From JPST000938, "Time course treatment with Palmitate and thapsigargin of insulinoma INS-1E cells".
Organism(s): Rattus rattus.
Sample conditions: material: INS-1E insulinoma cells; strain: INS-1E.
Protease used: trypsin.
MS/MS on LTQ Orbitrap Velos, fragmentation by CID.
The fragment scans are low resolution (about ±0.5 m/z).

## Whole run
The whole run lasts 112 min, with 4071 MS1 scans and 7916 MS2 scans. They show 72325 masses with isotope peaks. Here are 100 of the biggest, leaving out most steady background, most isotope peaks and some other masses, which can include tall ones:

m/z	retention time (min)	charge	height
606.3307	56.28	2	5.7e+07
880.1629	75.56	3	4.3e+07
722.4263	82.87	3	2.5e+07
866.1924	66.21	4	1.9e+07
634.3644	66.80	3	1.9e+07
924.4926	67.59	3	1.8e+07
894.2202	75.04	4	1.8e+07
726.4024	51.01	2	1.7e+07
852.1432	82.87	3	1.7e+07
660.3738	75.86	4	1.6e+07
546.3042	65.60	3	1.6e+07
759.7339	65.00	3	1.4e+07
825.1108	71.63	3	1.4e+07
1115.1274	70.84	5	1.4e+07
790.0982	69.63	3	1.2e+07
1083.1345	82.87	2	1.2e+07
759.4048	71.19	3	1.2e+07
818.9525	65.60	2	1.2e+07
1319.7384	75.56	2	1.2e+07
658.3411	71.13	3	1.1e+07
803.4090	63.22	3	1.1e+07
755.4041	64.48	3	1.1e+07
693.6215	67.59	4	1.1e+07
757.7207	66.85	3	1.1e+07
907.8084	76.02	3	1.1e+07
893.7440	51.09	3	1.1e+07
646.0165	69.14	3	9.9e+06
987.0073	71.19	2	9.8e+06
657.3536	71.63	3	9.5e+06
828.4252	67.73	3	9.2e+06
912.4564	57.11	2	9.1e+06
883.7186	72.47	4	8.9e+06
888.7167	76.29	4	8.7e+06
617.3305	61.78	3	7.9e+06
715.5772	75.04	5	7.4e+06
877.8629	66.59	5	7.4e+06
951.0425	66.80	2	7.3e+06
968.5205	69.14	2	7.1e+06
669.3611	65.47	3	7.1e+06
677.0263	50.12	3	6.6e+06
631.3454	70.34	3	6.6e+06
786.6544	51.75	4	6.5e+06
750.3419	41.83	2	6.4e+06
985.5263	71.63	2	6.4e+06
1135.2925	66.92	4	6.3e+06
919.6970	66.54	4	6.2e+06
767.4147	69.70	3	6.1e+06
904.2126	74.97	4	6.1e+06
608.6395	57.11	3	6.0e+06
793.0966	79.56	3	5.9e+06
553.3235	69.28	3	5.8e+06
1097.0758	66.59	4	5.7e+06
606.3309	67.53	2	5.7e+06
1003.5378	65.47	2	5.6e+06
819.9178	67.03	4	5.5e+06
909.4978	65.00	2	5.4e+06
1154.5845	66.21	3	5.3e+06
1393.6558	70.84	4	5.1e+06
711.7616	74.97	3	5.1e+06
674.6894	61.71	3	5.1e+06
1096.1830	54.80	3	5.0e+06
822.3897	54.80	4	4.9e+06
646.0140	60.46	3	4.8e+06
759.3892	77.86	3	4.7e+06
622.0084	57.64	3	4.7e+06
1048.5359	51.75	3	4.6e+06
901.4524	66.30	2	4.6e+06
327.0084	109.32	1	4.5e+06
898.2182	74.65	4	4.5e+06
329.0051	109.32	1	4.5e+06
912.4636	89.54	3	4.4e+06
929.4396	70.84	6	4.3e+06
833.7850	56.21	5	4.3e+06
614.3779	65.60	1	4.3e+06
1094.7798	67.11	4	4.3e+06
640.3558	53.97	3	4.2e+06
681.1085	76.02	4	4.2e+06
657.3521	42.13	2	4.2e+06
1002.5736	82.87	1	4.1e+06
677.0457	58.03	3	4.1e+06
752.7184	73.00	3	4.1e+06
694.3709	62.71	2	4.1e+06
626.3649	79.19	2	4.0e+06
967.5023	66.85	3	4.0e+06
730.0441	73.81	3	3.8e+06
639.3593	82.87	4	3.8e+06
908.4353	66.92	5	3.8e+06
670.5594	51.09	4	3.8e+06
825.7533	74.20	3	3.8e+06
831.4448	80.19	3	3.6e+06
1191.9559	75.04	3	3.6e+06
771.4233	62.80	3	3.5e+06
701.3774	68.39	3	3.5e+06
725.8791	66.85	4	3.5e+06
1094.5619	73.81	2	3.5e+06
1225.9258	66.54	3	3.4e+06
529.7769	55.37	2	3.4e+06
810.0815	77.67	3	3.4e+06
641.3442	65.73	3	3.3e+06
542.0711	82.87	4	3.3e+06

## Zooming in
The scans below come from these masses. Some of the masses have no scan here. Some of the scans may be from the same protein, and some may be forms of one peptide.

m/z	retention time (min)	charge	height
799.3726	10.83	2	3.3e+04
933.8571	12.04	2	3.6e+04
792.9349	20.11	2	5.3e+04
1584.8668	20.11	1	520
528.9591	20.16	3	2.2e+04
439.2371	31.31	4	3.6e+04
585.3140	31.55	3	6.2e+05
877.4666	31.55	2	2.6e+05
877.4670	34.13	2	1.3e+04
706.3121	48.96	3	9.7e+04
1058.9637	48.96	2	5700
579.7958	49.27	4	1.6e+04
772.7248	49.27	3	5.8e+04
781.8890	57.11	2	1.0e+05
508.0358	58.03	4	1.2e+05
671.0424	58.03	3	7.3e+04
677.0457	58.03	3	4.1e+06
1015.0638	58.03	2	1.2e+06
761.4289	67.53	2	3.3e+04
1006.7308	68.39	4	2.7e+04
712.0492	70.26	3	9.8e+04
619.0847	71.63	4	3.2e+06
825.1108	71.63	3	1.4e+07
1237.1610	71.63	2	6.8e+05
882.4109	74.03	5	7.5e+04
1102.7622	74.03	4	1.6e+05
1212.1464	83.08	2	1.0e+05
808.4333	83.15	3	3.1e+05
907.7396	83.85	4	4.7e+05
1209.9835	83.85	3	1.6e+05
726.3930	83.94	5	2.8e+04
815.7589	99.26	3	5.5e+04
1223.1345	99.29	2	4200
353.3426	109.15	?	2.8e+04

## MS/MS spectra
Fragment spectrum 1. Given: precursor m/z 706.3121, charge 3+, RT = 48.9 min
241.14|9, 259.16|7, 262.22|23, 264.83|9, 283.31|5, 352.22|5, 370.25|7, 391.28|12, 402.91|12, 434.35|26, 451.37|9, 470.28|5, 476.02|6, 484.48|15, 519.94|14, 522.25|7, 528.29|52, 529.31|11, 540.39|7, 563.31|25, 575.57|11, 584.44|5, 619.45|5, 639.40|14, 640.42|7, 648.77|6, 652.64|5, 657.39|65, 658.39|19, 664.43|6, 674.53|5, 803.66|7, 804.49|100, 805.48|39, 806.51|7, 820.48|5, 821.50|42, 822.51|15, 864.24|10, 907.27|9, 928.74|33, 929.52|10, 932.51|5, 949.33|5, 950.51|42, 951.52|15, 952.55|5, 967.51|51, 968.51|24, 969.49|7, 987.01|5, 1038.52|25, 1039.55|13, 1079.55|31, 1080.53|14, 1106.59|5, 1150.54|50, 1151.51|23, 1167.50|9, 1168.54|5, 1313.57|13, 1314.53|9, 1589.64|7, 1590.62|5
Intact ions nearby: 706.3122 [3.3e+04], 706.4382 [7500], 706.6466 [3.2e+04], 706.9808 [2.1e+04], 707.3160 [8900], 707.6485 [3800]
Marked peaks:
m/z 804.49: y6
m/z 657.39: y5
m/z 528.29: y4
m/z 967.51: y7
m/z 1150.54: b7
m/z 950.51: b5
m/z 821.50: b4
m/z 805.48: y6 iso1
m/z 928.74: b12^2
m/z 1079.55: b6
m/z 434.35: b1
m/z 563.31: b2
m/z 1038.52: y8
m/z 968.51: y7 iso1
m/z 1151.51: b7 iso1
m/z 262.22: y2
m/z 658.39: y5 iso1
m/z 484.48: y7^2
m/z 822.51: b4 iso1
m/z 951.52: b5 iso1
m/z 519.94: y8^2
m/z 639.40: y5-H2O
m/z 1080.53: b6 iso1
m/z 1039.55: y8 iso1
m/z 1313.57: b8
m/z 391.28: y3
m/z 402.91: y6^2
m/z 529.31: y4 iso1
m/z 575.57: y9-H2O^2 or b7^2
m/z 864.24: b11^2
m/z 1314.53: b8 iso1
m/z 264.83: y4^2
m/z 1167.50: y9
m/z 1589.64: b10
m/z 640.42: y5-H2O iso1
m/z 540.39: b6^2
m/z 664.43: a3
m/z 932.51: b5-H2O
m/z 1590.62: b10 iso1
m/z 674.53: b3-H2O
m/z 1168.54: y9 iso1
m/z 584.44: y9^2
Putative peptide: (+304.21)-EEEEEEAYFEHESR
Match probability: 0.99
Source protein: PNMA family member 2 (Pnma2, D4A068, Rattus norvegicus)

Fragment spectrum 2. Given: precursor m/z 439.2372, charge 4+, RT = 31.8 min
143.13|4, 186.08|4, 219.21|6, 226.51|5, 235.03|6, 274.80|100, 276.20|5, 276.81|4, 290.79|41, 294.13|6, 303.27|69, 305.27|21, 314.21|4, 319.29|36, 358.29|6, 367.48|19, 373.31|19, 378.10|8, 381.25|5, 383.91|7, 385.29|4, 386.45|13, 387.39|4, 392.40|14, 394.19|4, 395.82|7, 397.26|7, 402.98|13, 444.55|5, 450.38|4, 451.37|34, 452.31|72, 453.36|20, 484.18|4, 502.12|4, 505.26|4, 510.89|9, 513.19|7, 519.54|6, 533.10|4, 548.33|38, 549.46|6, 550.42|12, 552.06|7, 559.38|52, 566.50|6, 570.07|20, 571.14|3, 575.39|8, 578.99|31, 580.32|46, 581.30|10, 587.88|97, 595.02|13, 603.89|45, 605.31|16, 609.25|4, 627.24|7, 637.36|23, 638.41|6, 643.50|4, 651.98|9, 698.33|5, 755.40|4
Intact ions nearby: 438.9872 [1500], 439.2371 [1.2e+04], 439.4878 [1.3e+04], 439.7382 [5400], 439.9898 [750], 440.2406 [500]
Marked peaks:
m/z 274.80: y2^2
m/z 587.88: y9^2
m/z 452.31: b1
m/z 303.27: y3^2
m/z 559.38: y8^2
m/z 580.32: b2
m/z 603.89: b9^2
m/z 548.33: y2
m/z 451.37: y1
m/z 637.36: b3
m/z 605.31: y3
m/z 595.02: b9-H2O^2
m/z 550.42: y8-H2O^2
m/z 581.30: b2 iso1
m/z 510.89: y7^2
m/z 651.98: y10^2
m/z 395.82: y5^2
m/z 638.41: b3 iso1
m/z 549.46: y2 iso1
Putative peptide: (+304.21)-FQGPDN(+0.98)GQGPK(+304.21)
Match probability: 0.95
Source protein: Thioredoxin-like protein 1 (Txnl1, Q920J4, Rattus norvegicus)

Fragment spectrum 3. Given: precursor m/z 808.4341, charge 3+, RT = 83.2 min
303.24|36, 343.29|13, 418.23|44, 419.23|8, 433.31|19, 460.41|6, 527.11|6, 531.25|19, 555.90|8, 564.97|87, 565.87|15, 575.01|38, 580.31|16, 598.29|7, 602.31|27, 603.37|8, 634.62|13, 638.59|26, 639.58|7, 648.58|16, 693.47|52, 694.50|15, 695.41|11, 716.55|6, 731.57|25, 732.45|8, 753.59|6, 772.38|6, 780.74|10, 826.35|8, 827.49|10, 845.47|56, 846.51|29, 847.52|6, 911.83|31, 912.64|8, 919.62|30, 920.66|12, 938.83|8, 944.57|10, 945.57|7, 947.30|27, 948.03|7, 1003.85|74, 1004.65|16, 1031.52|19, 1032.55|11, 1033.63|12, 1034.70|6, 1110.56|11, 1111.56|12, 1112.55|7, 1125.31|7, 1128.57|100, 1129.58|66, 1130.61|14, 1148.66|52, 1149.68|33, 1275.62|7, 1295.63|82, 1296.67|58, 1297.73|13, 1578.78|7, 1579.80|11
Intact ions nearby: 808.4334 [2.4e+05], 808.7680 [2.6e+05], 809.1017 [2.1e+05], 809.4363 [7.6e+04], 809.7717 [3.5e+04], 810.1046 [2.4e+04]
Marked peaks:
m/z 1128.57: y10
m/z 564.97: y10^2
m/z 1295.63: b8
m/z 1003.85: b15^2
m/z 1129.58: y10 iso1
m/z 1296.67: b8 iso1
m/z 845.47: y7
m/z 1148.66: b7
m/z 693.47: b3
m/z 418.23: y3
m/z 575.01: b7^2
m/z 303.24: y2
m/z 1149.68: b7 iso1
m/z 911.83: b13^2
m/z 919.62: b5
m/z 846.51: y7 iso1
m/z 947.30: b14^2
m/z 602.31: y5
m/z 638.59: y11^2
m/z 731.57: b10-H2O^2 or y6
m/z 433.31: b1
m/z 1031.52: y9
m/z 531.25: y4
m/z 648.58: b8^2
m/z 580.31: b2
m/z 694.50: b3 iso1
m/z 1033.63: b6
m/z 920.66: b5 iso1
m/z 1111.56: y10-NH3
m/z 1110.56: y10-H2O
m/z 1032.55: y9 iso1
m/z 944.57: y8
m/z 827.49: y7-H2O
m/z 603.37: y5 iso1
m/z 555.90: y10-H2O^2
m/z 419.23: y3 iso1
m/z 1578.78: b11
m/z 945.57: y8 iso1
m/z 1112.55: y10-NH3 iso1
m/z 1125.31: b17^2
m/z 1275.62: y11
m/z 1034.70: b6 iso1
m/z 460.41: b5^2
Putative peptide: (+304.21)-QFLILNDFPSVNEAIDQR
Match probability: 0.99
Source protein: Mediator of RNA polymerase II transcription subunit 22 (Med22, A0JPN6, Rattus norvegicus)

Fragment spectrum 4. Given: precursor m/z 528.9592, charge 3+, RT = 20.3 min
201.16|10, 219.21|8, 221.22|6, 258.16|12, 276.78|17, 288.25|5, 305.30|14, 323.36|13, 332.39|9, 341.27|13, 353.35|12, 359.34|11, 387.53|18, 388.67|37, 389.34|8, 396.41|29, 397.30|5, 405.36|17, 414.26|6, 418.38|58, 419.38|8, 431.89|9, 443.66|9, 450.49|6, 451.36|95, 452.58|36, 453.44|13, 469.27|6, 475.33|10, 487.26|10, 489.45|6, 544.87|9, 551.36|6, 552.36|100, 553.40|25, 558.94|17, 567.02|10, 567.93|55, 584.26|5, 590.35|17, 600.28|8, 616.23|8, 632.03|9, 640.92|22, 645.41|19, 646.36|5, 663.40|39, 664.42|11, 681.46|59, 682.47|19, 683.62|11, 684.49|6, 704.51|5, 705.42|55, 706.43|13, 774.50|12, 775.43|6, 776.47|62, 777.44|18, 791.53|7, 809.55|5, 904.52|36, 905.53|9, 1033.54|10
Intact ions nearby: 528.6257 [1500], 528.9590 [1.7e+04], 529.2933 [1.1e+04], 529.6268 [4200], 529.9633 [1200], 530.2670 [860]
Marked peaks:
m/z 552.36: y2
m/z 451.36: y1
m/z 776.47: b5
m/z 681.46: y3
m/z 418.38: b1
m/z 705.42: b4
m/z 567.93: b8^2
m/z 663.40: y3-H2O
m/z 388.67: b5^2
m/z 904.52: b6
m/z 396.41: y4-H2O^2
m/z 553.40: y2 iso1
m/z 682.47: y3 iso1
m/z 777.44: b5 iso1
m/z 405.36: y4^2
m/z 276.78: y2^2
m/z 590.35: b3
m/z 558.94: b8-H2O^2
m/z 341.27: y3^2
m/z 706.43: b4 iso1
m/z 353.35: b4^2
m/z 1033.54: b7
m/z 475.33: b2
m/z 905.53: b6 iso1
m/z 431.89: y5-H2O^2
m/z 419.38: b1 iso1
m/z 791.53: y4-H2O
m/z 489.45: y6-H2O^2
m/z 809.55: y4
m/z 584.26: y8^2
Putative peptide: (+304.21)-LGDDAQETK(+304.21)
Match probability: 0.99
Source protein: SEC14 domain and spectrin repeat-containing protein 1 (Sestd1, B5DFL9, Rattus norvegicus)

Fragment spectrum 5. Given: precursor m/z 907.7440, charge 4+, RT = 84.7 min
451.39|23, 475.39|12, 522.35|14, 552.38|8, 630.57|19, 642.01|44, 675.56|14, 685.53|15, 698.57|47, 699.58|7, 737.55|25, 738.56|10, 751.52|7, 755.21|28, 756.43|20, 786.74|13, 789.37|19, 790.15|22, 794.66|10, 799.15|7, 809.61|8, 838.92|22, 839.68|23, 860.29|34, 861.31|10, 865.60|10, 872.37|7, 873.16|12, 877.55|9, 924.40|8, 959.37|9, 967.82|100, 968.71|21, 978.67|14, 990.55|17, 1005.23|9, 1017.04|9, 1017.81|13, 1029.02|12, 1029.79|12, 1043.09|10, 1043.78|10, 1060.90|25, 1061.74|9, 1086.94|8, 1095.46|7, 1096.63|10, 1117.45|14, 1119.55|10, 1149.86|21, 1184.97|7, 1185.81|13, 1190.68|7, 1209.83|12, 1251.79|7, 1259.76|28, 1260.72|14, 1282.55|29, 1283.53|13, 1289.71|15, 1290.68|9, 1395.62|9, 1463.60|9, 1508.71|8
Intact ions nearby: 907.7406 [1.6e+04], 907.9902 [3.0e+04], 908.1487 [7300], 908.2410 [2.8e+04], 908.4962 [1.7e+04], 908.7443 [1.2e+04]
Marked peaks:
m/z 967.82: y15^2
m/z 698.57: b10^2
m/z 642.01: b9^2
m/z 860.29: y13^2
m/z 1282.55: b9
m/z 1259.76: y9
m/z 737.55: y4
m/z 1060.90: y17^2
m/z 451.39: y1
m/z 1149.86: b18^2
m/z 630.57: y9^2
m/z 978.67: y6
m/z 1117.45: y18^2
m/z 1260.72: y9 iso1
m/z 786.74: y12^2
m/z 1283.53: b9 iso1
m/z 1029.02: b16^2
m/z 475.39: b2
m/z 865.60: y5
m/z 738.56: y4 iso1
m/z 1096.63: b7
m/z 1017.04: y16^2
m/z 1508.71: b11
m/z 924.40: y14^2
m/z 552.38: y2
m/z 1184.97: b19^2
m/z 751.52: b4
Putative peptide: (+304.21)-AVEM(+15.99)SEEADILSVSQFQLAPAILQGQTK(+304.21)
Match probability: 0.90
Source protein: CDK5 regulatory subunit-associated protein 3 (Cdk5rap3, Q9JLH7, Rattus norvegicus)

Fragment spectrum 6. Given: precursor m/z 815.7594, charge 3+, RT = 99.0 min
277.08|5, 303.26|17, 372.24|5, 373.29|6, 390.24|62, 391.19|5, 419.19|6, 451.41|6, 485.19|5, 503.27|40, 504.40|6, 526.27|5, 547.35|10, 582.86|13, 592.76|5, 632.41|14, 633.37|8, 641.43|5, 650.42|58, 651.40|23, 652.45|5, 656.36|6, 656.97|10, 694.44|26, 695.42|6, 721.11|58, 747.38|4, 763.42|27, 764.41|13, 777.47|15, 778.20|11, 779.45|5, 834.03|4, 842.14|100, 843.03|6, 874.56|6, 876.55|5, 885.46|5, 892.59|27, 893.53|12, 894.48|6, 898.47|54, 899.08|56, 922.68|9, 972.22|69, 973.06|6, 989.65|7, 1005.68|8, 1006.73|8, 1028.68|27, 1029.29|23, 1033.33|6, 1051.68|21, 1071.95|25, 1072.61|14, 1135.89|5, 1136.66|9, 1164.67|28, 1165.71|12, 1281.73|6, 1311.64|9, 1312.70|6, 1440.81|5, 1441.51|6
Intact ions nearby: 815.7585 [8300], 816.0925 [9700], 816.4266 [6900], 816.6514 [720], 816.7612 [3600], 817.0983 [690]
Marked peaks:
m/z 842.14: b11^2
m/z 972.22: b13^2
m/z 390.24: y3
m/z 721.11: b9^2
m/z 650.42: y5
m/z 898.47: b12^2
m/z 503.27: y4 or y8^2
m/z 1164.67: b7
m/z 892.59: y7
m/z 1028.68: b14^2
m/z 763.42: y6
m/z 694.44: b3
m/z 1071.95: b15^2
m/z 651.40: y5 iso1
m/z 1051.68: b6
m/z 303.26: y2
m/z 777.47: b10^2
m/z 632.41: y5-H2O or y10-H2O^2
m/z 764.41: y6 iso1
m/z 582.86: b7^2
m/z 893.53: y7 iso1
m/z 1165.71: b7 iso1
m/z 547.35: b2
m/z 922.68: b5
m/z 1311.64: b8
m/z 1005.68: y8
m/z 1312.70: b8 iso1
m/z 1281.73: y10
m/z 419.19: b1
m/z 874.56: y7-H2O
m/z 656.36: b8^2
m/z 695.42: b3 iso1
m/z 876.55: y14^2
m/z 1440.81: b9
m/z 391.19: y3 iso1
m/z 641.43: y10^2
m/z 372.24: y3-H2O
Putative peptide: (+304.21)-NQFIDELM(+15.99)ELEIFLSQR
Match probability: 0.99
Source protein: CDK5 regulatory subunit-associated protein 3 (Cdk5rap3, Q9JLH7, Rattus norvegicus)

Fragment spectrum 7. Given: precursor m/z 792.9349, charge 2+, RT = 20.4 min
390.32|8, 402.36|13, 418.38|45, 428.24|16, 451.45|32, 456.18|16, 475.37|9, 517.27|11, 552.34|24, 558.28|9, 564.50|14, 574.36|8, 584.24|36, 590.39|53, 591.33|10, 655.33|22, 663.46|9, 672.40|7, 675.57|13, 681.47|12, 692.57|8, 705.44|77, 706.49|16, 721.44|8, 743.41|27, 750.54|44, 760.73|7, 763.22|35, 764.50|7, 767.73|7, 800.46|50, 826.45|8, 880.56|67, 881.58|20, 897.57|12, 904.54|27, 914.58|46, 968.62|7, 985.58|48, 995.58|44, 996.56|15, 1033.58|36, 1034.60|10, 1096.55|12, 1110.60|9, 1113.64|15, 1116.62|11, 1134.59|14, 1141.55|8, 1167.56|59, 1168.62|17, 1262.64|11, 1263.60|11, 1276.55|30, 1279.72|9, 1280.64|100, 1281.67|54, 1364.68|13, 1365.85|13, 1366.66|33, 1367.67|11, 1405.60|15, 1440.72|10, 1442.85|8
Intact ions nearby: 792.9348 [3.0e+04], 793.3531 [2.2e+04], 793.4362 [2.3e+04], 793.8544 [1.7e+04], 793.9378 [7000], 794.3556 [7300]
The same neutral mass as scan 4, in a different charge state and at about the same time. Recurring here: that scan's b3, b4, b6, b7, y1, y2, y3 and y8^2.
Marked peaks:
m/z 705.44: b4
m/z 880.56: y5
m/z 1167.56: y8
m/z 590.39: b3
m/z 418.38: b1
m/z 995.58: y6
m/z 1033.58: b7
m/z 584.24: y8^2
m/z 451.45: y1
m/z 904.54: b6
m/z 552.34: y2
m/z 881.58: y5 iso1
m/z 1168.62: y8 iso1
m/z 706.49: b4 iso1
m/z 996.56: y6 iso1
m/z 1134.59: b8
m/z 681.47: y3
m/z 1116.62: b8-H2O
m/z 591.33: b3 iso1
m/z 1034.60: b7 iso1
m/z 663.46: y3-H2O
m/z 475.37: b2
m/z 1110.60: y7
m/z 390.32: a1
Putative peptide: (+304.21)-LGDDAQETK(+304.21)
Match probability: 0.99
Source protein: SEC14 domain and spectrin repeat-containing protein 1 (Sestd1, B5DFL9, Rattus norvegicus)

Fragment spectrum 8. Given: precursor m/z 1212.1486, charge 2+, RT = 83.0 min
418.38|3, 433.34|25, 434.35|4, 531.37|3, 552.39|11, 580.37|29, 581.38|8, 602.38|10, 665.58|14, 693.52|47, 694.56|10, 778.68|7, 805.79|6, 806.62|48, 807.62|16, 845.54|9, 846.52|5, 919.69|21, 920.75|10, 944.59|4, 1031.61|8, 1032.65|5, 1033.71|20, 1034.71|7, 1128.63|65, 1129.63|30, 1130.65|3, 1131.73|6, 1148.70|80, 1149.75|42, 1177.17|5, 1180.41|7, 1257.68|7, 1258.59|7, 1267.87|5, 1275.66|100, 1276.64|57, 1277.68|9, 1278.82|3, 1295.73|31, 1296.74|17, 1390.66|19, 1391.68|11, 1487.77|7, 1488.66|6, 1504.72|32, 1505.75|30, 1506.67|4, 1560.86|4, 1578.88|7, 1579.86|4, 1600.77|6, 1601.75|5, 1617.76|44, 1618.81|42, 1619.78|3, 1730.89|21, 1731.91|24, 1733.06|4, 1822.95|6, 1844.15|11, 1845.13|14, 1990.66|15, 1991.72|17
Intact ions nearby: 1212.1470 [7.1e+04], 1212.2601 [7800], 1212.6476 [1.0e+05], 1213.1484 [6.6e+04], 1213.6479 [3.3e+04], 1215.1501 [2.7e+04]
The same neutral mass as scan 3, at another charge and at about the same time. The peaks in common include that scan's y3, y4, y5, y7, y8, y9, y10 and y11.
Marked peaks:
m/z 1275.66: y11
m/z 1148.70: b7
m/z 1128.63: y10
m/z 1276.64: y11 iso1
m/z 806.62: b4
m/z 693.52: b3
m/z 1617.76: y14
m/z 1149.75: b7 iso1
m/z 1618.81: y14 iso1
m/z 1504.72: y13
m/z 1295.73: b8
m/z 1129.63: y10 iso1
m/z 1505.75: y13 iso1
m/z 580.37: b2
m/z 433.34: b1
m/z 1731.91: y15 iso1
m/z 919.69: b5
m/z 1730.89: y15
m/z 1033.71: b6
m/z 1390.66: y12
m/z 1296.74: b8 iso1
m/z 807.62: b4 iso1
m/z 1845.13: y16 iso1
m/z 665.58: a3
m/z 1391.68: y12 iso1
m/z 552.39: a2
m/z 1844.15: y16
m/z 920.75: b5 iso1
m/z 602.38: y5
m/z 694.56: b3 iso1
m/z 845.54: y7
m/z 1031.61: y9
m/z 581.38: b2 iso1
m/z 1034.71: b6 iso1
m/z 1487.77: y13-NH3
m/z 1257.68: y11-H2O
m/z 778.68: a4
m/z 1578.88: b11
m/z 1600.77: y14-NH3
m/z 1488.66: y13-NH3 iso1
m/z 1131.73: b7-NH3
m/z 1601.75: y14-NH3 iso1
m/z 1032.65: y9 iso1
m/z 846.52: y7 iso1
m/z 1267.87: a8
m/z 434.35: b1 iso1
m/z 1579.86: b11 iso1
m/z 944.59: y8
m/z 1560.86: b11-H2O
m/z 531.37: y4
m/z 418.38: y3
Putative peptide: (+304.21)-QFLILNDFPSVNEAIDQR
Match probability: 0.99
Source protein: Mediator of RNA polymerase II transcription subunit 22 (Med22, A0JPN6, Rattus norvegicus)

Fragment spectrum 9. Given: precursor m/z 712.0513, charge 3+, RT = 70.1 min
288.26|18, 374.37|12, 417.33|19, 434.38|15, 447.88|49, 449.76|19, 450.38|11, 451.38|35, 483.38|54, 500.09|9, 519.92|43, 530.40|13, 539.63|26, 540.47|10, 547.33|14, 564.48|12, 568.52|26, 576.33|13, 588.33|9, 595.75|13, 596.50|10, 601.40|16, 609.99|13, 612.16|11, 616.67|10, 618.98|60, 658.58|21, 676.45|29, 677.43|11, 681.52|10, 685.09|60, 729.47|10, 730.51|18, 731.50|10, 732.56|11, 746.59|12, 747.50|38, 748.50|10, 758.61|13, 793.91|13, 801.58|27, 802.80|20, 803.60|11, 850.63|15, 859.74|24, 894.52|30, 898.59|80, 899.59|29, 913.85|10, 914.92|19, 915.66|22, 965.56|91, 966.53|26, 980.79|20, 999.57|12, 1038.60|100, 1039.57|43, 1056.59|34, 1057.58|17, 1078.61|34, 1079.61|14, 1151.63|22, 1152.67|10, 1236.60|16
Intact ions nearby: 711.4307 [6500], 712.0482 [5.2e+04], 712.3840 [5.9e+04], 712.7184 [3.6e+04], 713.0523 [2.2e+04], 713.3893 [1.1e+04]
Marked peaks:
m/z 965.56: b6
m/z 898.59: y8
m/z 618.98: b9^2
m/z 483.38: b6^2
m/z 447.88: b5^2
m/z 747.50: b4
m/z 1056.59: y10
m/z 1078.61: b7
m/z 894.52: b5
m/z 676.45: b3
m/z 899.59: y8 iso1
m/z 801.58: y7
m/z 568.52: b8^2
m/z 966.53: b6 iso1
m/z 859.74: b14^2
m/z 980.79: b16^2
m/z 417.33: y3
m/z 449.76: y8^2
m/z 730.51: y6
m/z 288.26: y2
m/z 1057.58: y10 iso1
m/z 601.40: y5
m/z 434.38: b1
m/z 850.63: b14-H2O^2
m/z 547.33: b2
m/z 1079.61: b7 iso1
m/z 530.40: y4
m/z 609.99: b9-H2O^2
m/z 758.61: b12-H2O^2
m/z 999.57: y9
m/z 677.43: b3 iso1
m/z 748.50: b4 iso1
m/z 729.47: b4-H2O
m/z 731.50: y6 iso1
Putative peptide: (+304.21)-ELEAM(+15.99)ALGTPAEAIEIR
Match probability: 0.99
Source protein: Transforming, acidic coiled-coil containing protein 2 (Tacc2, A0A8I6AK68, Rattus norvegicus)

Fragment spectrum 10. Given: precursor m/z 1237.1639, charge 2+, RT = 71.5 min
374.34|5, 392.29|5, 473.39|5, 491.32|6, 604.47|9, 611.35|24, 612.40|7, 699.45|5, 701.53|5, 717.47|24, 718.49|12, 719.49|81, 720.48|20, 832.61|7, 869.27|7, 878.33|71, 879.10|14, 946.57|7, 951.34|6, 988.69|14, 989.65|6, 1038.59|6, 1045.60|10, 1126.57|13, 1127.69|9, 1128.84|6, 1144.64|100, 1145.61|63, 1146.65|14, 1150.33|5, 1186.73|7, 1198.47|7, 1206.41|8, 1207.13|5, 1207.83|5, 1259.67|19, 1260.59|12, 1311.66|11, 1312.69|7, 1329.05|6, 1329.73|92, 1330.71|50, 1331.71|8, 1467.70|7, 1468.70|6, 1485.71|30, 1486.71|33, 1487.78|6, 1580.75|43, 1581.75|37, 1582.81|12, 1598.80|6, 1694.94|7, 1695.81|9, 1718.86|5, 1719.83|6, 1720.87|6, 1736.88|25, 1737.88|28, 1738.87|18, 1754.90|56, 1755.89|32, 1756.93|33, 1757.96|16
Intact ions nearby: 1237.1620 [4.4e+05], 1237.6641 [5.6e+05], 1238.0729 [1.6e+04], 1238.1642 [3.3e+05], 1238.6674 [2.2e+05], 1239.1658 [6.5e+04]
Marked peaks:
m/z 1144.64: y11
m/z 1329.73: b9
m/z 719.49: b4
m/z 878.33: y16^2
m/z 1145.61: y11 iso1
m/z 1754.90: y16
m/z 1330.71: b9 iso1
m/z 1486.71: y14 iso1
m/z 1755.89: y16 iso1
m/z 1485.71: y14
m/z 1736.88: y16-H2O
m/z 717.47: y7
m/z 720.48: b4 iso1
m/z 1259.67: y12
m/z 988.69: b6
m/z 1126.57: y11-H2O
m/z 718.49: y7 iso1
m/z 1260.59: y12 iso1
m/z 1311.66: b9-H2O
m/z 1045.60: y10
m/z 1127.69: y11-H2O iso1
m/z 604.47: b3
m/z 1467.70: y14-H2O
m/z 832.61: b5
m/z 1186.73: a8
m/z 491.32: b2
m/z 989.65: b6 iso1
m/z 392.29: b1
m/z 699.45: y7-H2O
m/z 1150.33: b19^2
m/z 701.53: b4-H2O
m/z 473.39: b2-H2O
Putative peptide: (+304.21)-SVIDLRPEDVAQESGILGDR
Match probability: 0.99
Source protein: Synaptotagmin-like protein 4 (Sytl4, Q8VHQ7, Rattus norvegicus)

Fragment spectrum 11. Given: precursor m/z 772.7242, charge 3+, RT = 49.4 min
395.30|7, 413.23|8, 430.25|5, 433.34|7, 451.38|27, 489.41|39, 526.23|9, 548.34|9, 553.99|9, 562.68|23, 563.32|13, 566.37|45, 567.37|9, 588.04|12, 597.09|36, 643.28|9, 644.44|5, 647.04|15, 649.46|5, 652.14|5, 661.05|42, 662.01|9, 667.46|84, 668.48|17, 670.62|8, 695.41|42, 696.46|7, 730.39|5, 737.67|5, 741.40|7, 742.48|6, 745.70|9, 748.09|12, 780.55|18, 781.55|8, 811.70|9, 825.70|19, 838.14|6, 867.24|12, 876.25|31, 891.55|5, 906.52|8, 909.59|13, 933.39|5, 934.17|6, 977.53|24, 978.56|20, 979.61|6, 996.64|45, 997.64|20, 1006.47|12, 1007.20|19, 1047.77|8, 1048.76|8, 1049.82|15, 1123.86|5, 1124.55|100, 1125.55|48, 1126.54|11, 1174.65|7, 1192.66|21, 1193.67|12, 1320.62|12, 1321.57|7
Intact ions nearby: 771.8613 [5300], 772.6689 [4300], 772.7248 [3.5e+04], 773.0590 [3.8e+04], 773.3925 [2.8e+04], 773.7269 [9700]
Marked peaks:
m/z 1124.55: b7
m/z 667.46: y3
m/z 1125.55: b7 iso1
m/z 996.64: y6
m/z 566.37: y2
m/z 661.05: b9^2
m/z 695.41: b3
m/z 489.41: b6^2
m/z 597.09: y8^2
m/z 876.25: b13^2
m/z 451.38: y1
m/z 977.53: b6
m/z 562.68: b7^2
m/z 1192.66: y8
m/z 997.64: y6 iso1
m/z 825.70: b12^2
m/z 780.55: y4
m/z 668.48: y3 iso1
m/z 909.59: y5
m/z 1320.62: b9
m/z 588.04: y8-H2O^2
m/z 1193.67: y8 iso1
m/z 811.70: y12^2
m/z 548.34: b2 or y7^2
m/z 553.99: b7-H2O^2
m/z 567.37: y2 iso1
m/z 906.52: b5
m/z 781.55: y4 iso1
m/z 670.62: y9^2
m/z 1174.65: y8-H2O
m/z 696.46: b3 iso1
m/z 1321.57: b9 iso1
m/z 649.46: y3-H2O
m/z 891.55: y5-H2O
Putative peptide: (+304.21)-QDM(+15.99)PNAM(+15.99)PVSELTDK(+304.21)
Match probability: 0.99
Source protein: ADP-ribosylation factor 5 (Arf5, P84083, Rattus norvegicus)

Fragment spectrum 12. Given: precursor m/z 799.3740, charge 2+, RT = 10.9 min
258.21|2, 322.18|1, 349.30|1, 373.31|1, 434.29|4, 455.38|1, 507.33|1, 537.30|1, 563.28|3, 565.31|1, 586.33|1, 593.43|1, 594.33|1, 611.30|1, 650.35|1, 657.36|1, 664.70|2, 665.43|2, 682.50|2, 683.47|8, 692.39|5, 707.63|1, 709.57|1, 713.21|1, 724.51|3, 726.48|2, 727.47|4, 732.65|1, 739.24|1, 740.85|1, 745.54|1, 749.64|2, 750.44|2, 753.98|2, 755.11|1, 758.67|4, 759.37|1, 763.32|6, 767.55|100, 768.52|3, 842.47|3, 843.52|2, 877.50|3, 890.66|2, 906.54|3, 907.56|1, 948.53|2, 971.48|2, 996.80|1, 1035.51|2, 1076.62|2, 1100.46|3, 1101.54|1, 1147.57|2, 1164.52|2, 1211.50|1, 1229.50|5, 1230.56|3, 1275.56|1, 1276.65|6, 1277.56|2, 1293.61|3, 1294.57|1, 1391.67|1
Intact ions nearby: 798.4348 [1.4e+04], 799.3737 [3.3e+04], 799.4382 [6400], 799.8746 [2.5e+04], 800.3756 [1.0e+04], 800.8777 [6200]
Marked peaks:
m/z 1276.65: b10
m/z 692.39: b3
m/z 434.29: b1
m/z 906.54: y9
m/z 563.28: b2
m/z 877.50: b5
m/z 1164.52: y11
m/z 1277.56: b10 iso1
m/z 907.56: y9 iso1
Putative peptide: (+304.21)-EEEGQAGAAEM(+15.99)R
Match probability: 0.90
Source protein: CDK5 regulatory subunit-associated protein 3 (Cdk5rap3, Q9JLH7, Rattus norvegicus)

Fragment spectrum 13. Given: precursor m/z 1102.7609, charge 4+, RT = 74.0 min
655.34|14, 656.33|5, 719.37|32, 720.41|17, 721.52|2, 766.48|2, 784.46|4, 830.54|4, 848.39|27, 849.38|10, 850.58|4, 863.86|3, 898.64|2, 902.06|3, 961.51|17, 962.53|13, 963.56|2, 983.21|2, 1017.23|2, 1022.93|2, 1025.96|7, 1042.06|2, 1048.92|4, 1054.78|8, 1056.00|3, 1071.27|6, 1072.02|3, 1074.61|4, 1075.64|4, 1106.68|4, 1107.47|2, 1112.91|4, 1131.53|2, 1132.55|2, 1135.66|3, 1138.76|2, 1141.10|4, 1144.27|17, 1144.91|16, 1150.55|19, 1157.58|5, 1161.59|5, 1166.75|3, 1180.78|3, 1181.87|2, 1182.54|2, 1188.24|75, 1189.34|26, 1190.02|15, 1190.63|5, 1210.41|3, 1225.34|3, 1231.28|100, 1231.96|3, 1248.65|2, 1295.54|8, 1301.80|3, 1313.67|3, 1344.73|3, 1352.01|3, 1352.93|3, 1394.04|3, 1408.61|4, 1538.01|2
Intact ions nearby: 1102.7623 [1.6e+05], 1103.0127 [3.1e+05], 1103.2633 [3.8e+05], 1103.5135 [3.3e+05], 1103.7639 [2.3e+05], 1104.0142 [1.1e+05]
Marked peaks:
m/z 719.37: y6
m/z 848.39: y7
m/z 961.51: y8
m/z 720.41: y6 iso1
m/z 962.53: y8 iso1
m/z 849.38: y7 iso1
m/z 1161.59: y10
m/z 1074.61: y9
m/z 1075.64: y9 iso1
m/z 1248.65: y11
m/z 1131.53: b16^2
Putative peptide: (+304.21)-TQQFFDEAELHHQQM(+15.99)ADPDLLEESSSLLEPNEM(+15.99)GR
Match probability: 0.90
Source protein: V-type proton ATPase subunit a (Atp6v0a1, Q2I6B4, Rattus norvegicus)

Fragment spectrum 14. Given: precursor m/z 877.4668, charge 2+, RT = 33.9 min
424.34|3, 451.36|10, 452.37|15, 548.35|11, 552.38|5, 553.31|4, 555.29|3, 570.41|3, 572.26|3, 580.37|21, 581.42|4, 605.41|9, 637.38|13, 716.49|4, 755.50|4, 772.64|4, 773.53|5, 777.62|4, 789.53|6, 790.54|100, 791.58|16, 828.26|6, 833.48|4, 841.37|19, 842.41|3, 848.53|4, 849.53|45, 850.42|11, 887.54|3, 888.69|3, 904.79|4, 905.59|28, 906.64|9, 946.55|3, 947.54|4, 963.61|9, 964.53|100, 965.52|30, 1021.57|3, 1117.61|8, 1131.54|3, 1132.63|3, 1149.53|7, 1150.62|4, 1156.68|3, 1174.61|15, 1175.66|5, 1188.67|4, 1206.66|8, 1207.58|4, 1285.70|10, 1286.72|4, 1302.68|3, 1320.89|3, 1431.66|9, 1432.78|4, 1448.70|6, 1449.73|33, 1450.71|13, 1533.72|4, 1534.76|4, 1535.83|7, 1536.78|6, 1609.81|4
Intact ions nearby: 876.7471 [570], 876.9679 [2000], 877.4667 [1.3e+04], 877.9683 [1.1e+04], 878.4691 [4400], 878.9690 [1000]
Same neutral mass as scan 2, at another charge, but 2 min later. The peaks in common include that scan's b1, b2, b3, y1, y2 and y3.
Marked peaks:
m/z 964.53: b6
m/z 790.54: y5
m/z 849.53: b5
m/z 965.52: b6 iso1
m/z 905.59: y6
m/z 580.37: b2
m/z 791.58: y5 iso1
m/z 1174.61: y9
m/z 452.37: b1
m/z 637.38: b3
m/z 850.42: b5 iso1
m/z 548.35: y2
m/z 1285.70: y10-NH3 or b10-H2O
m/z 451.36: y1
m/z 605.41: y3
m/z 906.64: y6 iso1
m/z 1117.61: y8
m/z 1206.66: b9
m/z 1149.53: b8
m/z 1175.66: y9 iso1
m/z 552.38: a2
m/z 773.53: y5-NH3
m/z 581.42: b2 iso1
m/z 1150.62: b8 iso1
m/z 1207.58: b9 iso1
m/z 947.54: b6-NH3
m/z 1188.67: b9-H2O
m/z 887.54: y6-H2O
m/z 1302.68: y10
m/z 424.34: a1
m/z 946.55: b6-H2O
m/z 1132.63: b8-NH3
m/z 1021.57: b7
m/z 1131.54: b8-H2O
m/z 1156.68: y9-H2O
Putative peptide: (+304.21)-FQGPDN(+0.98)GQGPK(+304.21)
Match probability: 0.99
Source protein: Thioredoxin-like protein 1 (Txnl1, Q920J4, Rattus norvegicus)

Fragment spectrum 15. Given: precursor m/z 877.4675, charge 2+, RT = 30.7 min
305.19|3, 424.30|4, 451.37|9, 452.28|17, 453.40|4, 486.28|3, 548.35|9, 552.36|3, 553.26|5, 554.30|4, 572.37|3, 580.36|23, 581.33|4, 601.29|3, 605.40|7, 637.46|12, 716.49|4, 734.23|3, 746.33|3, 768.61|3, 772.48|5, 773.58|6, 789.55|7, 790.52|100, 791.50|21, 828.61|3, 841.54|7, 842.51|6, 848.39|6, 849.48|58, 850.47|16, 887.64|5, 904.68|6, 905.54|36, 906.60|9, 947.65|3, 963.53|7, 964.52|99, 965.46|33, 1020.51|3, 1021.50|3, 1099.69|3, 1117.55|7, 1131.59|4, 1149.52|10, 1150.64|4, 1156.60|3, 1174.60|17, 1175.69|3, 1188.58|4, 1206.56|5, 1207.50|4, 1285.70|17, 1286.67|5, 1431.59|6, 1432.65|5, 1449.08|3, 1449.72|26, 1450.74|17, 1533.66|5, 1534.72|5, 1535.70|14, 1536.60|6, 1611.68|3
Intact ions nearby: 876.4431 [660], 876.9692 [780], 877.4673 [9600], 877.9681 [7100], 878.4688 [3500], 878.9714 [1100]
The same neutral mass as scan 2, in a different charge state. Recurring here: scan 2's b1, b2, b3, y1, y2 and y3.
Marked peaks:
m/z 790.52: y5
m/z 964.52: b6
m/z 849.48: b5
m/z 905.54: y6
m/z 965.46: b6 iso1
m/z 580.36: b2
m/z 791.50: y5 iso1
m/z 1285.70: y10-NH3 or b10-H2O
m/z 452.28: b1
m/z 1174.60: y9
m/z 850.47: b5 iso1
m/z 637.46: b3
m/z 1149.52: b8
m/z 548.35: y2
m/z 451.37: y1
m/z 906.60: y6 iso1
m/z 1117.55: y8
m/z 605.40: y3
m/z 1206.56: b9
m/z 772.48: y5-H2O
m/z 424.30: a1
m/z 1188.58: b9-H2O
m/z 581.33: b2 iso1
m/z 1207.50: b9 iso1
m/z 1150.64: b8 iso1
m/z 1131.59: b8-H2O
m/z 1175.69: y9 iso1
m/z 1156.60: y9-H2O
m/z 552.36: a2
m/z 1020.51: y7
m/z 1021.50: b7
m/z 1099.69: y8-H2O
Putative peptide: (+304.21)-FQGPDN(+0.98)GQGPK(+304.21)
Match probability: 0.99
Source protein: Thioredoxin-like protein 1 (Txnl1, Q920J4, Rattus norvegicus)

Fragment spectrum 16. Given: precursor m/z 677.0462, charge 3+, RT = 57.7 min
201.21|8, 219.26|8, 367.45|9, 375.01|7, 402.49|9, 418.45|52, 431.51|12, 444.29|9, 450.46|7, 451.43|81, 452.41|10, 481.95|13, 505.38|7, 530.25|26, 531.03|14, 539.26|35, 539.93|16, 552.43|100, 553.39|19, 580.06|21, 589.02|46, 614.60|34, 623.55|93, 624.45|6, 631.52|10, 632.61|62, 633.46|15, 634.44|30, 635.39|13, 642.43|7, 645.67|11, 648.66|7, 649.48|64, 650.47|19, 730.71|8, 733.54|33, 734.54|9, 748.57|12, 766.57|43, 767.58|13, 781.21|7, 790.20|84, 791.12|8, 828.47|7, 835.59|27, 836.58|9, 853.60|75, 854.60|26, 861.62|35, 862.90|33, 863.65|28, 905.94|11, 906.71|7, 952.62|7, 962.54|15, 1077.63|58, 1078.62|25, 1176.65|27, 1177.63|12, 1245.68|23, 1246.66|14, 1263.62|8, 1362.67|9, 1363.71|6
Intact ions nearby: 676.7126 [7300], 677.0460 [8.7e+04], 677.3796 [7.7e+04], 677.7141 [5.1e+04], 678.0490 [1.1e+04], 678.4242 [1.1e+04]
Marked peaks:
m/z 552.43: y2
m/z 623.55: b9-H2O^2
m/z 790.20: b12^2
m/z 451.43: y1
m/z 853.60: y5
m/z 632.61: b9^2
m/z 1077.63: b7
m/z 418.45: b1
m/z 589.02: b8^2
m/z 766.57: y4
m/z 861.62: b5
m/z 539.26: b7^2
m/z 733.54: b4
m/z 634.44: b3
m/z 1176.65: b8
m/z 835.59: y5-H2O
m/z 854.60: y5 iso1
m/z 1078.62: b7 iso1
m/z 580.06: b8-H2O^2
m/z 553.39: y2 iso1
m/z 962.54: b6
m/z 481.95: b6^2
m/z 767.58: y4 iso1
m/z 635.39: b3 iso1
m/z 748.57: y4-H2O
m/z 1177.63: b8 iso1
m/z 431.51: b5^2
m/z 452.41: y1 iso1
m/z 734.54: b4 iso1
m/z 367.45: b4^2
m/z 730.71: b11-H2O^2
m/z 1263.62: b9
m/z 505.38: b2
m/z 781.21: b12-H2O^2
m/z 952.62: y6
Putative peptide: (+304.21)-ISEVQTDVSVDTK(+304.21)
Match probability: 0.99
Source protein: Twinfilin-1 (Twf1, Q5RJR2, Rattus norvegicus)

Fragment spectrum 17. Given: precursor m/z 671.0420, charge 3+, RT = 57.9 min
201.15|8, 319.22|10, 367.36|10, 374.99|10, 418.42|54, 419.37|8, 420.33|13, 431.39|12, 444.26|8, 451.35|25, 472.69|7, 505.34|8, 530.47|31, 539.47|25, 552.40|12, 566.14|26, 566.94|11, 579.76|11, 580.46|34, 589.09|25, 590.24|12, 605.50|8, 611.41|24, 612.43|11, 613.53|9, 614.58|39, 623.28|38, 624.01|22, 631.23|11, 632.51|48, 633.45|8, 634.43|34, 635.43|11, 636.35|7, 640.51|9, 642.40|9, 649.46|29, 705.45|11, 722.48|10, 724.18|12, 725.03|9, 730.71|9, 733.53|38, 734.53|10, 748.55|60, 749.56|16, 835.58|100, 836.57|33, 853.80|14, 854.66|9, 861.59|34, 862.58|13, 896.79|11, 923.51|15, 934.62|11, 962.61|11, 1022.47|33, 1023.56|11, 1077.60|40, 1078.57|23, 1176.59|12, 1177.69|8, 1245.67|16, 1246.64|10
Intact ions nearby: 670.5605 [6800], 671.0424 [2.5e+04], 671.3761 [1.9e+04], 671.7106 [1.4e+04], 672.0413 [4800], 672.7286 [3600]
Compared with scan 16, the neutral mass is about 18.01 Da lighter. The peaks in common include scan 16's b6, b7, b7^2, b8, b8^2, b9^2, y1 and y2. Moved by the same mass: that scan's y4 to 748.55, y5 to 835.58, y6 to 934.62.
Marked peaks:
m/z 835.58: y5
m/z 748.55: y4
m/z 418.42: b1
m/z 632.51: b9^2
m/z 1077.60: b7
m/z 733.53: b4
m/z 861.59: b5
m/z 634.43: b3
m/z 836.57: y5 iso1
m/z 530.47: b7-H2O^2
m/z 649.46: y3
m/z 589.09: b8^2
m/z 451.35: y1
m/z 539.47: b7^2
m/z 1078.57: b7 iso1
m/z 749.56: y4 iso1
m/z 862.58: b5 iso1
m/z 1176.59: b8
m/z 552.40: y2
m/z 962.61: b6
m/z 934.62: y6
m/z 635.43: b3 iso1
m/z 734.53: b4 iso1
m/z 374.99: y4^2
m/z 730.71: b11^2
m/z 505.34: b2
m/z 1177.69: b8 iso1
m/z 419.37: b1 iso1
m/z 472.69: b6-H2O^2
Putative peptide: (+304.21)-ISEVQTDVSVD(-18.01)TK(+304.21)
Match probability: 0.80
Alternative assignments: (+304.21)-ISEVQTDVSVDT(-18.01)K(+304.21) [0.10]
The fragments leave the site open.
Source protein: Twinfilin-1 (Twf1, Q5RJR2, Rattus norvegicus)

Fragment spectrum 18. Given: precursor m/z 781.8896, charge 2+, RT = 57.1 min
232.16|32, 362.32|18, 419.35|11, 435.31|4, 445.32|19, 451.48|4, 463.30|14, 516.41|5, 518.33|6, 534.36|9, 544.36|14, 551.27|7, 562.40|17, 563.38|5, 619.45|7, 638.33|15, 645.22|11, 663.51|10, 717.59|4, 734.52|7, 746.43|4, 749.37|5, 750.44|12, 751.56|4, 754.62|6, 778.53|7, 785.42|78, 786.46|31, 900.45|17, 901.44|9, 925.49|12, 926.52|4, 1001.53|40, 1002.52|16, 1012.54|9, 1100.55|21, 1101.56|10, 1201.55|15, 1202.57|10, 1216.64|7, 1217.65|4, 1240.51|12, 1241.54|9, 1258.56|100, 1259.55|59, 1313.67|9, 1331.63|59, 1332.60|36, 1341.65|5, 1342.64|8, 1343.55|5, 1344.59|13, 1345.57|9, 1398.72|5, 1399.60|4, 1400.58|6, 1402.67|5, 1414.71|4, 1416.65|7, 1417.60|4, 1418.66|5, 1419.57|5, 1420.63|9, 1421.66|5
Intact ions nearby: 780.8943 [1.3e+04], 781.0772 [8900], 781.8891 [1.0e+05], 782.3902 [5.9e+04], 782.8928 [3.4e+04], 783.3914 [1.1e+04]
Marked peaks:
m/z 785.42: y7
m/z 1331.63: b10
m/z 1001.53: y9
m/z 1332.60: b10 iso1
m/z 232.16: y2
m/z 786.46: y7 iso1
m/z 1100.55: y10
m/z 445.32: b2-H2O
m/z 362.32: b1
m/z 562.40: b3
m/z 900.45: y8
m/z 1002.52: y9 iso1
m/z 638.33: y6
m/z 1201.55: y11
m/z 463.30: b2
m/z 544.36: b3-H2O
m/z 925.49: b6
m/z 750.44: a5
m/z 663.51: b4
m/z 1101.56: y10 iso1
m/z 1202.57: y11 iso1
m/z 534.36: a3
m/z 1313.67: b10-H2O
m/z 901.44: y8 iso1
m/z 1012.54: b7
m/z 551.27: y5
m/z 1216.64: b9
m/z 778.53: b5
m/z 563.38: b3 iso1
m/z 1217.65: b9 iso1
m/z 435.31: a2
m/z 926.52: b6 iso1
Putative peptide: (+304.21)-GTVTDFSGFDGR
Match probability: 0.99
Source protein: Annexin A5 (Anxa5, P14668, Rattus norvegicus)

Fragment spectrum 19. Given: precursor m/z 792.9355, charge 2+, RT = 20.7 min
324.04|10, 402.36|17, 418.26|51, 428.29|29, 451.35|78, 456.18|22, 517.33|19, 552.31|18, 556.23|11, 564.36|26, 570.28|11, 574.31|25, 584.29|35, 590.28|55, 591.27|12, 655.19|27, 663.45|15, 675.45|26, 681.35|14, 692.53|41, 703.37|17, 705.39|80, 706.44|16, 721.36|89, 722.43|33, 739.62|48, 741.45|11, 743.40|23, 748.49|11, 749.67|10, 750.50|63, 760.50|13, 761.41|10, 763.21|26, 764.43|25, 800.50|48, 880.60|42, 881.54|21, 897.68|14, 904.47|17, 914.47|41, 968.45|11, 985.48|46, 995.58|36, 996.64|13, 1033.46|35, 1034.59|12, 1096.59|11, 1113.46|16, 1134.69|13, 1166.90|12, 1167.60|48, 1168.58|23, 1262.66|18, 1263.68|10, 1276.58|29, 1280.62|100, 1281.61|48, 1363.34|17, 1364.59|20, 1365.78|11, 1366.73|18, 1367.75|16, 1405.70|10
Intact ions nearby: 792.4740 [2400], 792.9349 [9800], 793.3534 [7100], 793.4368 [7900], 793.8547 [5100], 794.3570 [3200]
Same neutral mass as scan 4, at another charge and at about the same time. Recurring here: that scan's b3, b4, b6, b7, y1, y2, y3 and y8^2.
Marked peaks:
m/z 705.39: b4
m/z 451.35: y1
m/z 590.28: b3
m/z 418.26: b1
m/z 1167.60: y8
m/z 880.60: y5
m/z 995.58: y6
m/z 584.29: y8^2
m/z 1033.46: b7
m/z 1168.58: y8 iso1
m/z 881.54: y5 iso1
m/z 552.31: y2
m/z 904.47: b6
m/z 706.44: b4 iso1
m/z 663.45: y3-H2O
m/z 681.35: y3
m/z 996.64: y6 iso1
m/z 1134.69: b8
m/z 1034.59: b7 iso1
m/z 591.27: b3 iso1
Putative peptide: (+304.21)-LGDDAQETK(+304.21)
Match probability: 0.99
Source protein: SEC14 domain and spectrin repeat-containing protein 1 (Sestd1, B5DFL9, Rattus norvegicus)

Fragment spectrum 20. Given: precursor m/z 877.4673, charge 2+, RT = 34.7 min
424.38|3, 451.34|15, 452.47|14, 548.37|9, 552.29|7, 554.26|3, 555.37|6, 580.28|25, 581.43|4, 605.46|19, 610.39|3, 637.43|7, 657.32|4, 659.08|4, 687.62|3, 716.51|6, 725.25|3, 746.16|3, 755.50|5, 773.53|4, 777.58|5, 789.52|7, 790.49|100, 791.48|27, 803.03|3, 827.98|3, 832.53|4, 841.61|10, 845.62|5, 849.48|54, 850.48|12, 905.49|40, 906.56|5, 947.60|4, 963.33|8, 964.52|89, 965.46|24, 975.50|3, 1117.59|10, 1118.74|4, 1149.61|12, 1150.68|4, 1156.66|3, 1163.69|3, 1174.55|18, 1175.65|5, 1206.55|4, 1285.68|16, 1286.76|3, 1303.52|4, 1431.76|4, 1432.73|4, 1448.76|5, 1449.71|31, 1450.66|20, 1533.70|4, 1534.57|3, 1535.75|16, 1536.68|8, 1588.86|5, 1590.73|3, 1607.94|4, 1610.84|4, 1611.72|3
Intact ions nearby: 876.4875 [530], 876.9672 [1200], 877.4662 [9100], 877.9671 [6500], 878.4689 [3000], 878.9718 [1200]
Same neutral mass as scan 2, in a different charge state, but 3 min later. Shared peaks include scan 2's b2, b3, y1, y2 and y3.
Marked peaks:
m/z 790.49: y5
m/z 964.52: b6
m/z 849.48: b5
m/z 905.49: y6
m/z 791.48: y5 iso1
m/z 580.28: b2
m/z 965.46: b6 iso1
m/z 605.46: y3
m/z 1174.55: y9
m/z 1285.68: b10-H2O or y10-NH3
m/z 451.34: y1
m/z 850.48: b5 iso1
m/z 1149.61: b8
m/z 1117.59: y8
m/z 548.37: y2
m/z 637.43: b3
m/z 552.29: a2
m/z 906.56: y6 iso1
m/z 1175.65: y9 iso1
m/z 1303.52: b10
m/z 1206.55: b9
m/z 773.53: y5-NH3
m/z 581.43: b2 iso1
m/z 1150.68: b8 iso1
m/z 947.60: b6-NH3
m/z 1118.74: y8 iso1
m/z 832.53: b5-NH3
m/z 424.38: a1
m/z 1156.66: y9-H2O
Putative peptide: (+304.21)-FQGPDN(+0.98)GQGPK(+304.21)
Match probability: 0.98
Source protein: Thioredoxin-like protein 1 (Txnl1, Q920J4, Rattus norvegicus)

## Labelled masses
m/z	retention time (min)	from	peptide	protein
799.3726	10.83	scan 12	(+304.21)-EEEGQAGAAEM(+15.99)R	Cdk5rap3
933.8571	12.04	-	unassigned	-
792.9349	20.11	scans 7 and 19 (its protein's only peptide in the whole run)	(+304.21)-LGDDAQETK(+304.21)	Sestd1 (rests on one peptide)
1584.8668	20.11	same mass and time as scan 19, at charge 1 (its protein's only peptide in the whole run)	(+304.21)-LGDDAQETK(+304.21)	Sestd1 (rests on one peptide)
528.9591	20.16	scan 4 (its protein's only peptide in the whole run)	(+304.21)-LGDDAQETK(+304.21)	Sestd1 (rests on one peptide)
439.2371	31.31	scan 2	(+304.21)-FQGPDN(+0.98)GQGPK(+304.21)	Txnl1
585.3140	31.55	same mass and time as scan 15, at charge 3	(+304.21)-FQGPDN(+0.98)GQGPK(+304.21)	Txnl1
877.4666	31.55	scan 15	(+304.21)-FQGPDN(+0.98)GQGPK(+304.21)	Txnl1
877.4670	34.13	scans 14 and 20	(+304.21)-FQGPDN(+0.98)GQGPK(+304.21)	Txnl1
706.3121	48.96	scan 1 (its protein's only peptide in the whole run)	(+304.21)-EEEEEEAYFEHESR	Pnma2 (rests on one peptide)
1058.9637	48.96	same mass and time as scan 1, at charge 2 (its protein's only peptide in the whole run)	(+304.21)-EEEEEEAYFEHESR	Pnma2 (rests on one peptide)
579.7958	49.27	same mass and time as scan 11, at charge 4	(+304.21)-QDM(+15.99)PNAM(+15.99)PVSELTDK(+304.21)	Arf5
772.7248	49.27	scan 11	(+304.21)-QDM(+15.99)PNAM(+15.99)PVSELTDK(+304.21)	Arf5
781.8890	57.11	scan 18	(+304.21)-GTVTDFSGFDGR	Anxa5
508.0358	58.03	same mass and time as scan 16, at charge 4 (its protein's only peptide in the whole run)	(+304.21)-ISEVQTDVSVDTK(+304.21)	Twf1 (rests on one peptide)
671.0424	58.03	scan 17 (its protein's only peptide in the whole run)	(+304.21)-ISEVQTDVSVD(-18.01)TK(+304.21) (site uncertain)	Twf1 (rests on one peptide)
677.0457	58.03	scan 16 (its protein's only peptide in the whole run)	(+304.21)-ISEVQTDVSVDTK(+304.21)	Twf1 (rests on one peptide)
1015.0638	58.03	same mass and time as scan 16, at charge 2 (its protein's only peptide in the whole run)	(+304.21)-ISEVQTDVSVDTK(+304.21)	Twf1 (rests on one peptide)
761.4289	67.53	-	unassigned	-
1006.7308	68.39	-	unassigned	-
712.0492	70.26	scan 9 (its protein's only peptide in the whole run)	(+304.21)-ELEAM(+15.99)ALGTPAEAIEIR	Tacc2 (rests on one peptide)
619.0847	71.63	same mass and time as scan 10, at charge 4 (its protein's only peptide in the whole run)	(+304.21)-SVIDLRPEDVAQESGILGDR	Sytl4 (rests on one peptide)
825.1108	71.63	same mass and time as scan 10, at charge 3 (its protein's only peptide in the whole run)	(+304.21)-SVIDLRPEDVAQESGILGDR	Sytl4 (rests on one peptide)
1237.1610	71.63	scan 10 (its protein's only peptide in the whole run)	(+304.21)-SVIDLRPEDVAQESGILGDR	Sytl4 (rests on one peptide)
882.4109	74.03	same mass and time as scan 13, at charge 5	(+304.21)-TQQFFDEAELHHQQM(+15.99)ADPDLLEESSSLLEPNEM(+15.99)GR	Atp6v0a1
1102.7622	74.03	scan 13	(+304.21)-TQQFFDEAELHHQQM(+15.99)ADPDLLEESSSLLEPNEM(+15.99)GR	Atp6v0a1
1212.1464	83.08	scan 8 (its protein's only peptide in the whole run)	(+304.21)-QFLILNDFPSVNEAIDQR	Med22 (rests on one peptide)
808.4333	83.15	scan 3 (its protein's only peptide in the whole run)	(+304.21)-QFLILNDFPSVNEAIDQR	Med22 (rests on one peptide)
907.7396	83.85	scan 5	(+304.21)-AVEM(+15.99)SEEADILSVSQFQLAPAILQGQTK(+304.21)	Cdk5rap3
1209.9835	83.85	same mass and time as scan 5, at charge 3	(+304.21)-AVEM(+15.99)SEEADILSVSQFQLAPAILQGQTK(+304.21)	Cdk5rap3
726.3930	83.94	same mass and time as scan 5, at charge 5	(+304.21)-AVEM(+15.99)SEEADILSVSQFQLAPAILQGQTK(+304.21)	Cdk5rap3
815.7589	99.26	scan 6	(+304.21)-NQFIDELM(+15.99)ELEIFLSQR	Cdk5rap3
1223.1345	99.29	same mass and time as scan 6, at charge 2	(+304.21)-NQFIDELM(+15.99)ELEIFLSQR	Cdk5rap3
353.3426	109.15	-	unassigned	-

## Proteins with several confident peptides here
- Scans 5, 6 and 12: 3 peptides of CDK5 regulatory subunit-associated protein 3 (Cdk5rap3, Q9JLH7, Rattus norvegicus). These scans cover residues 147-158 and 349-393 of its 504 residues.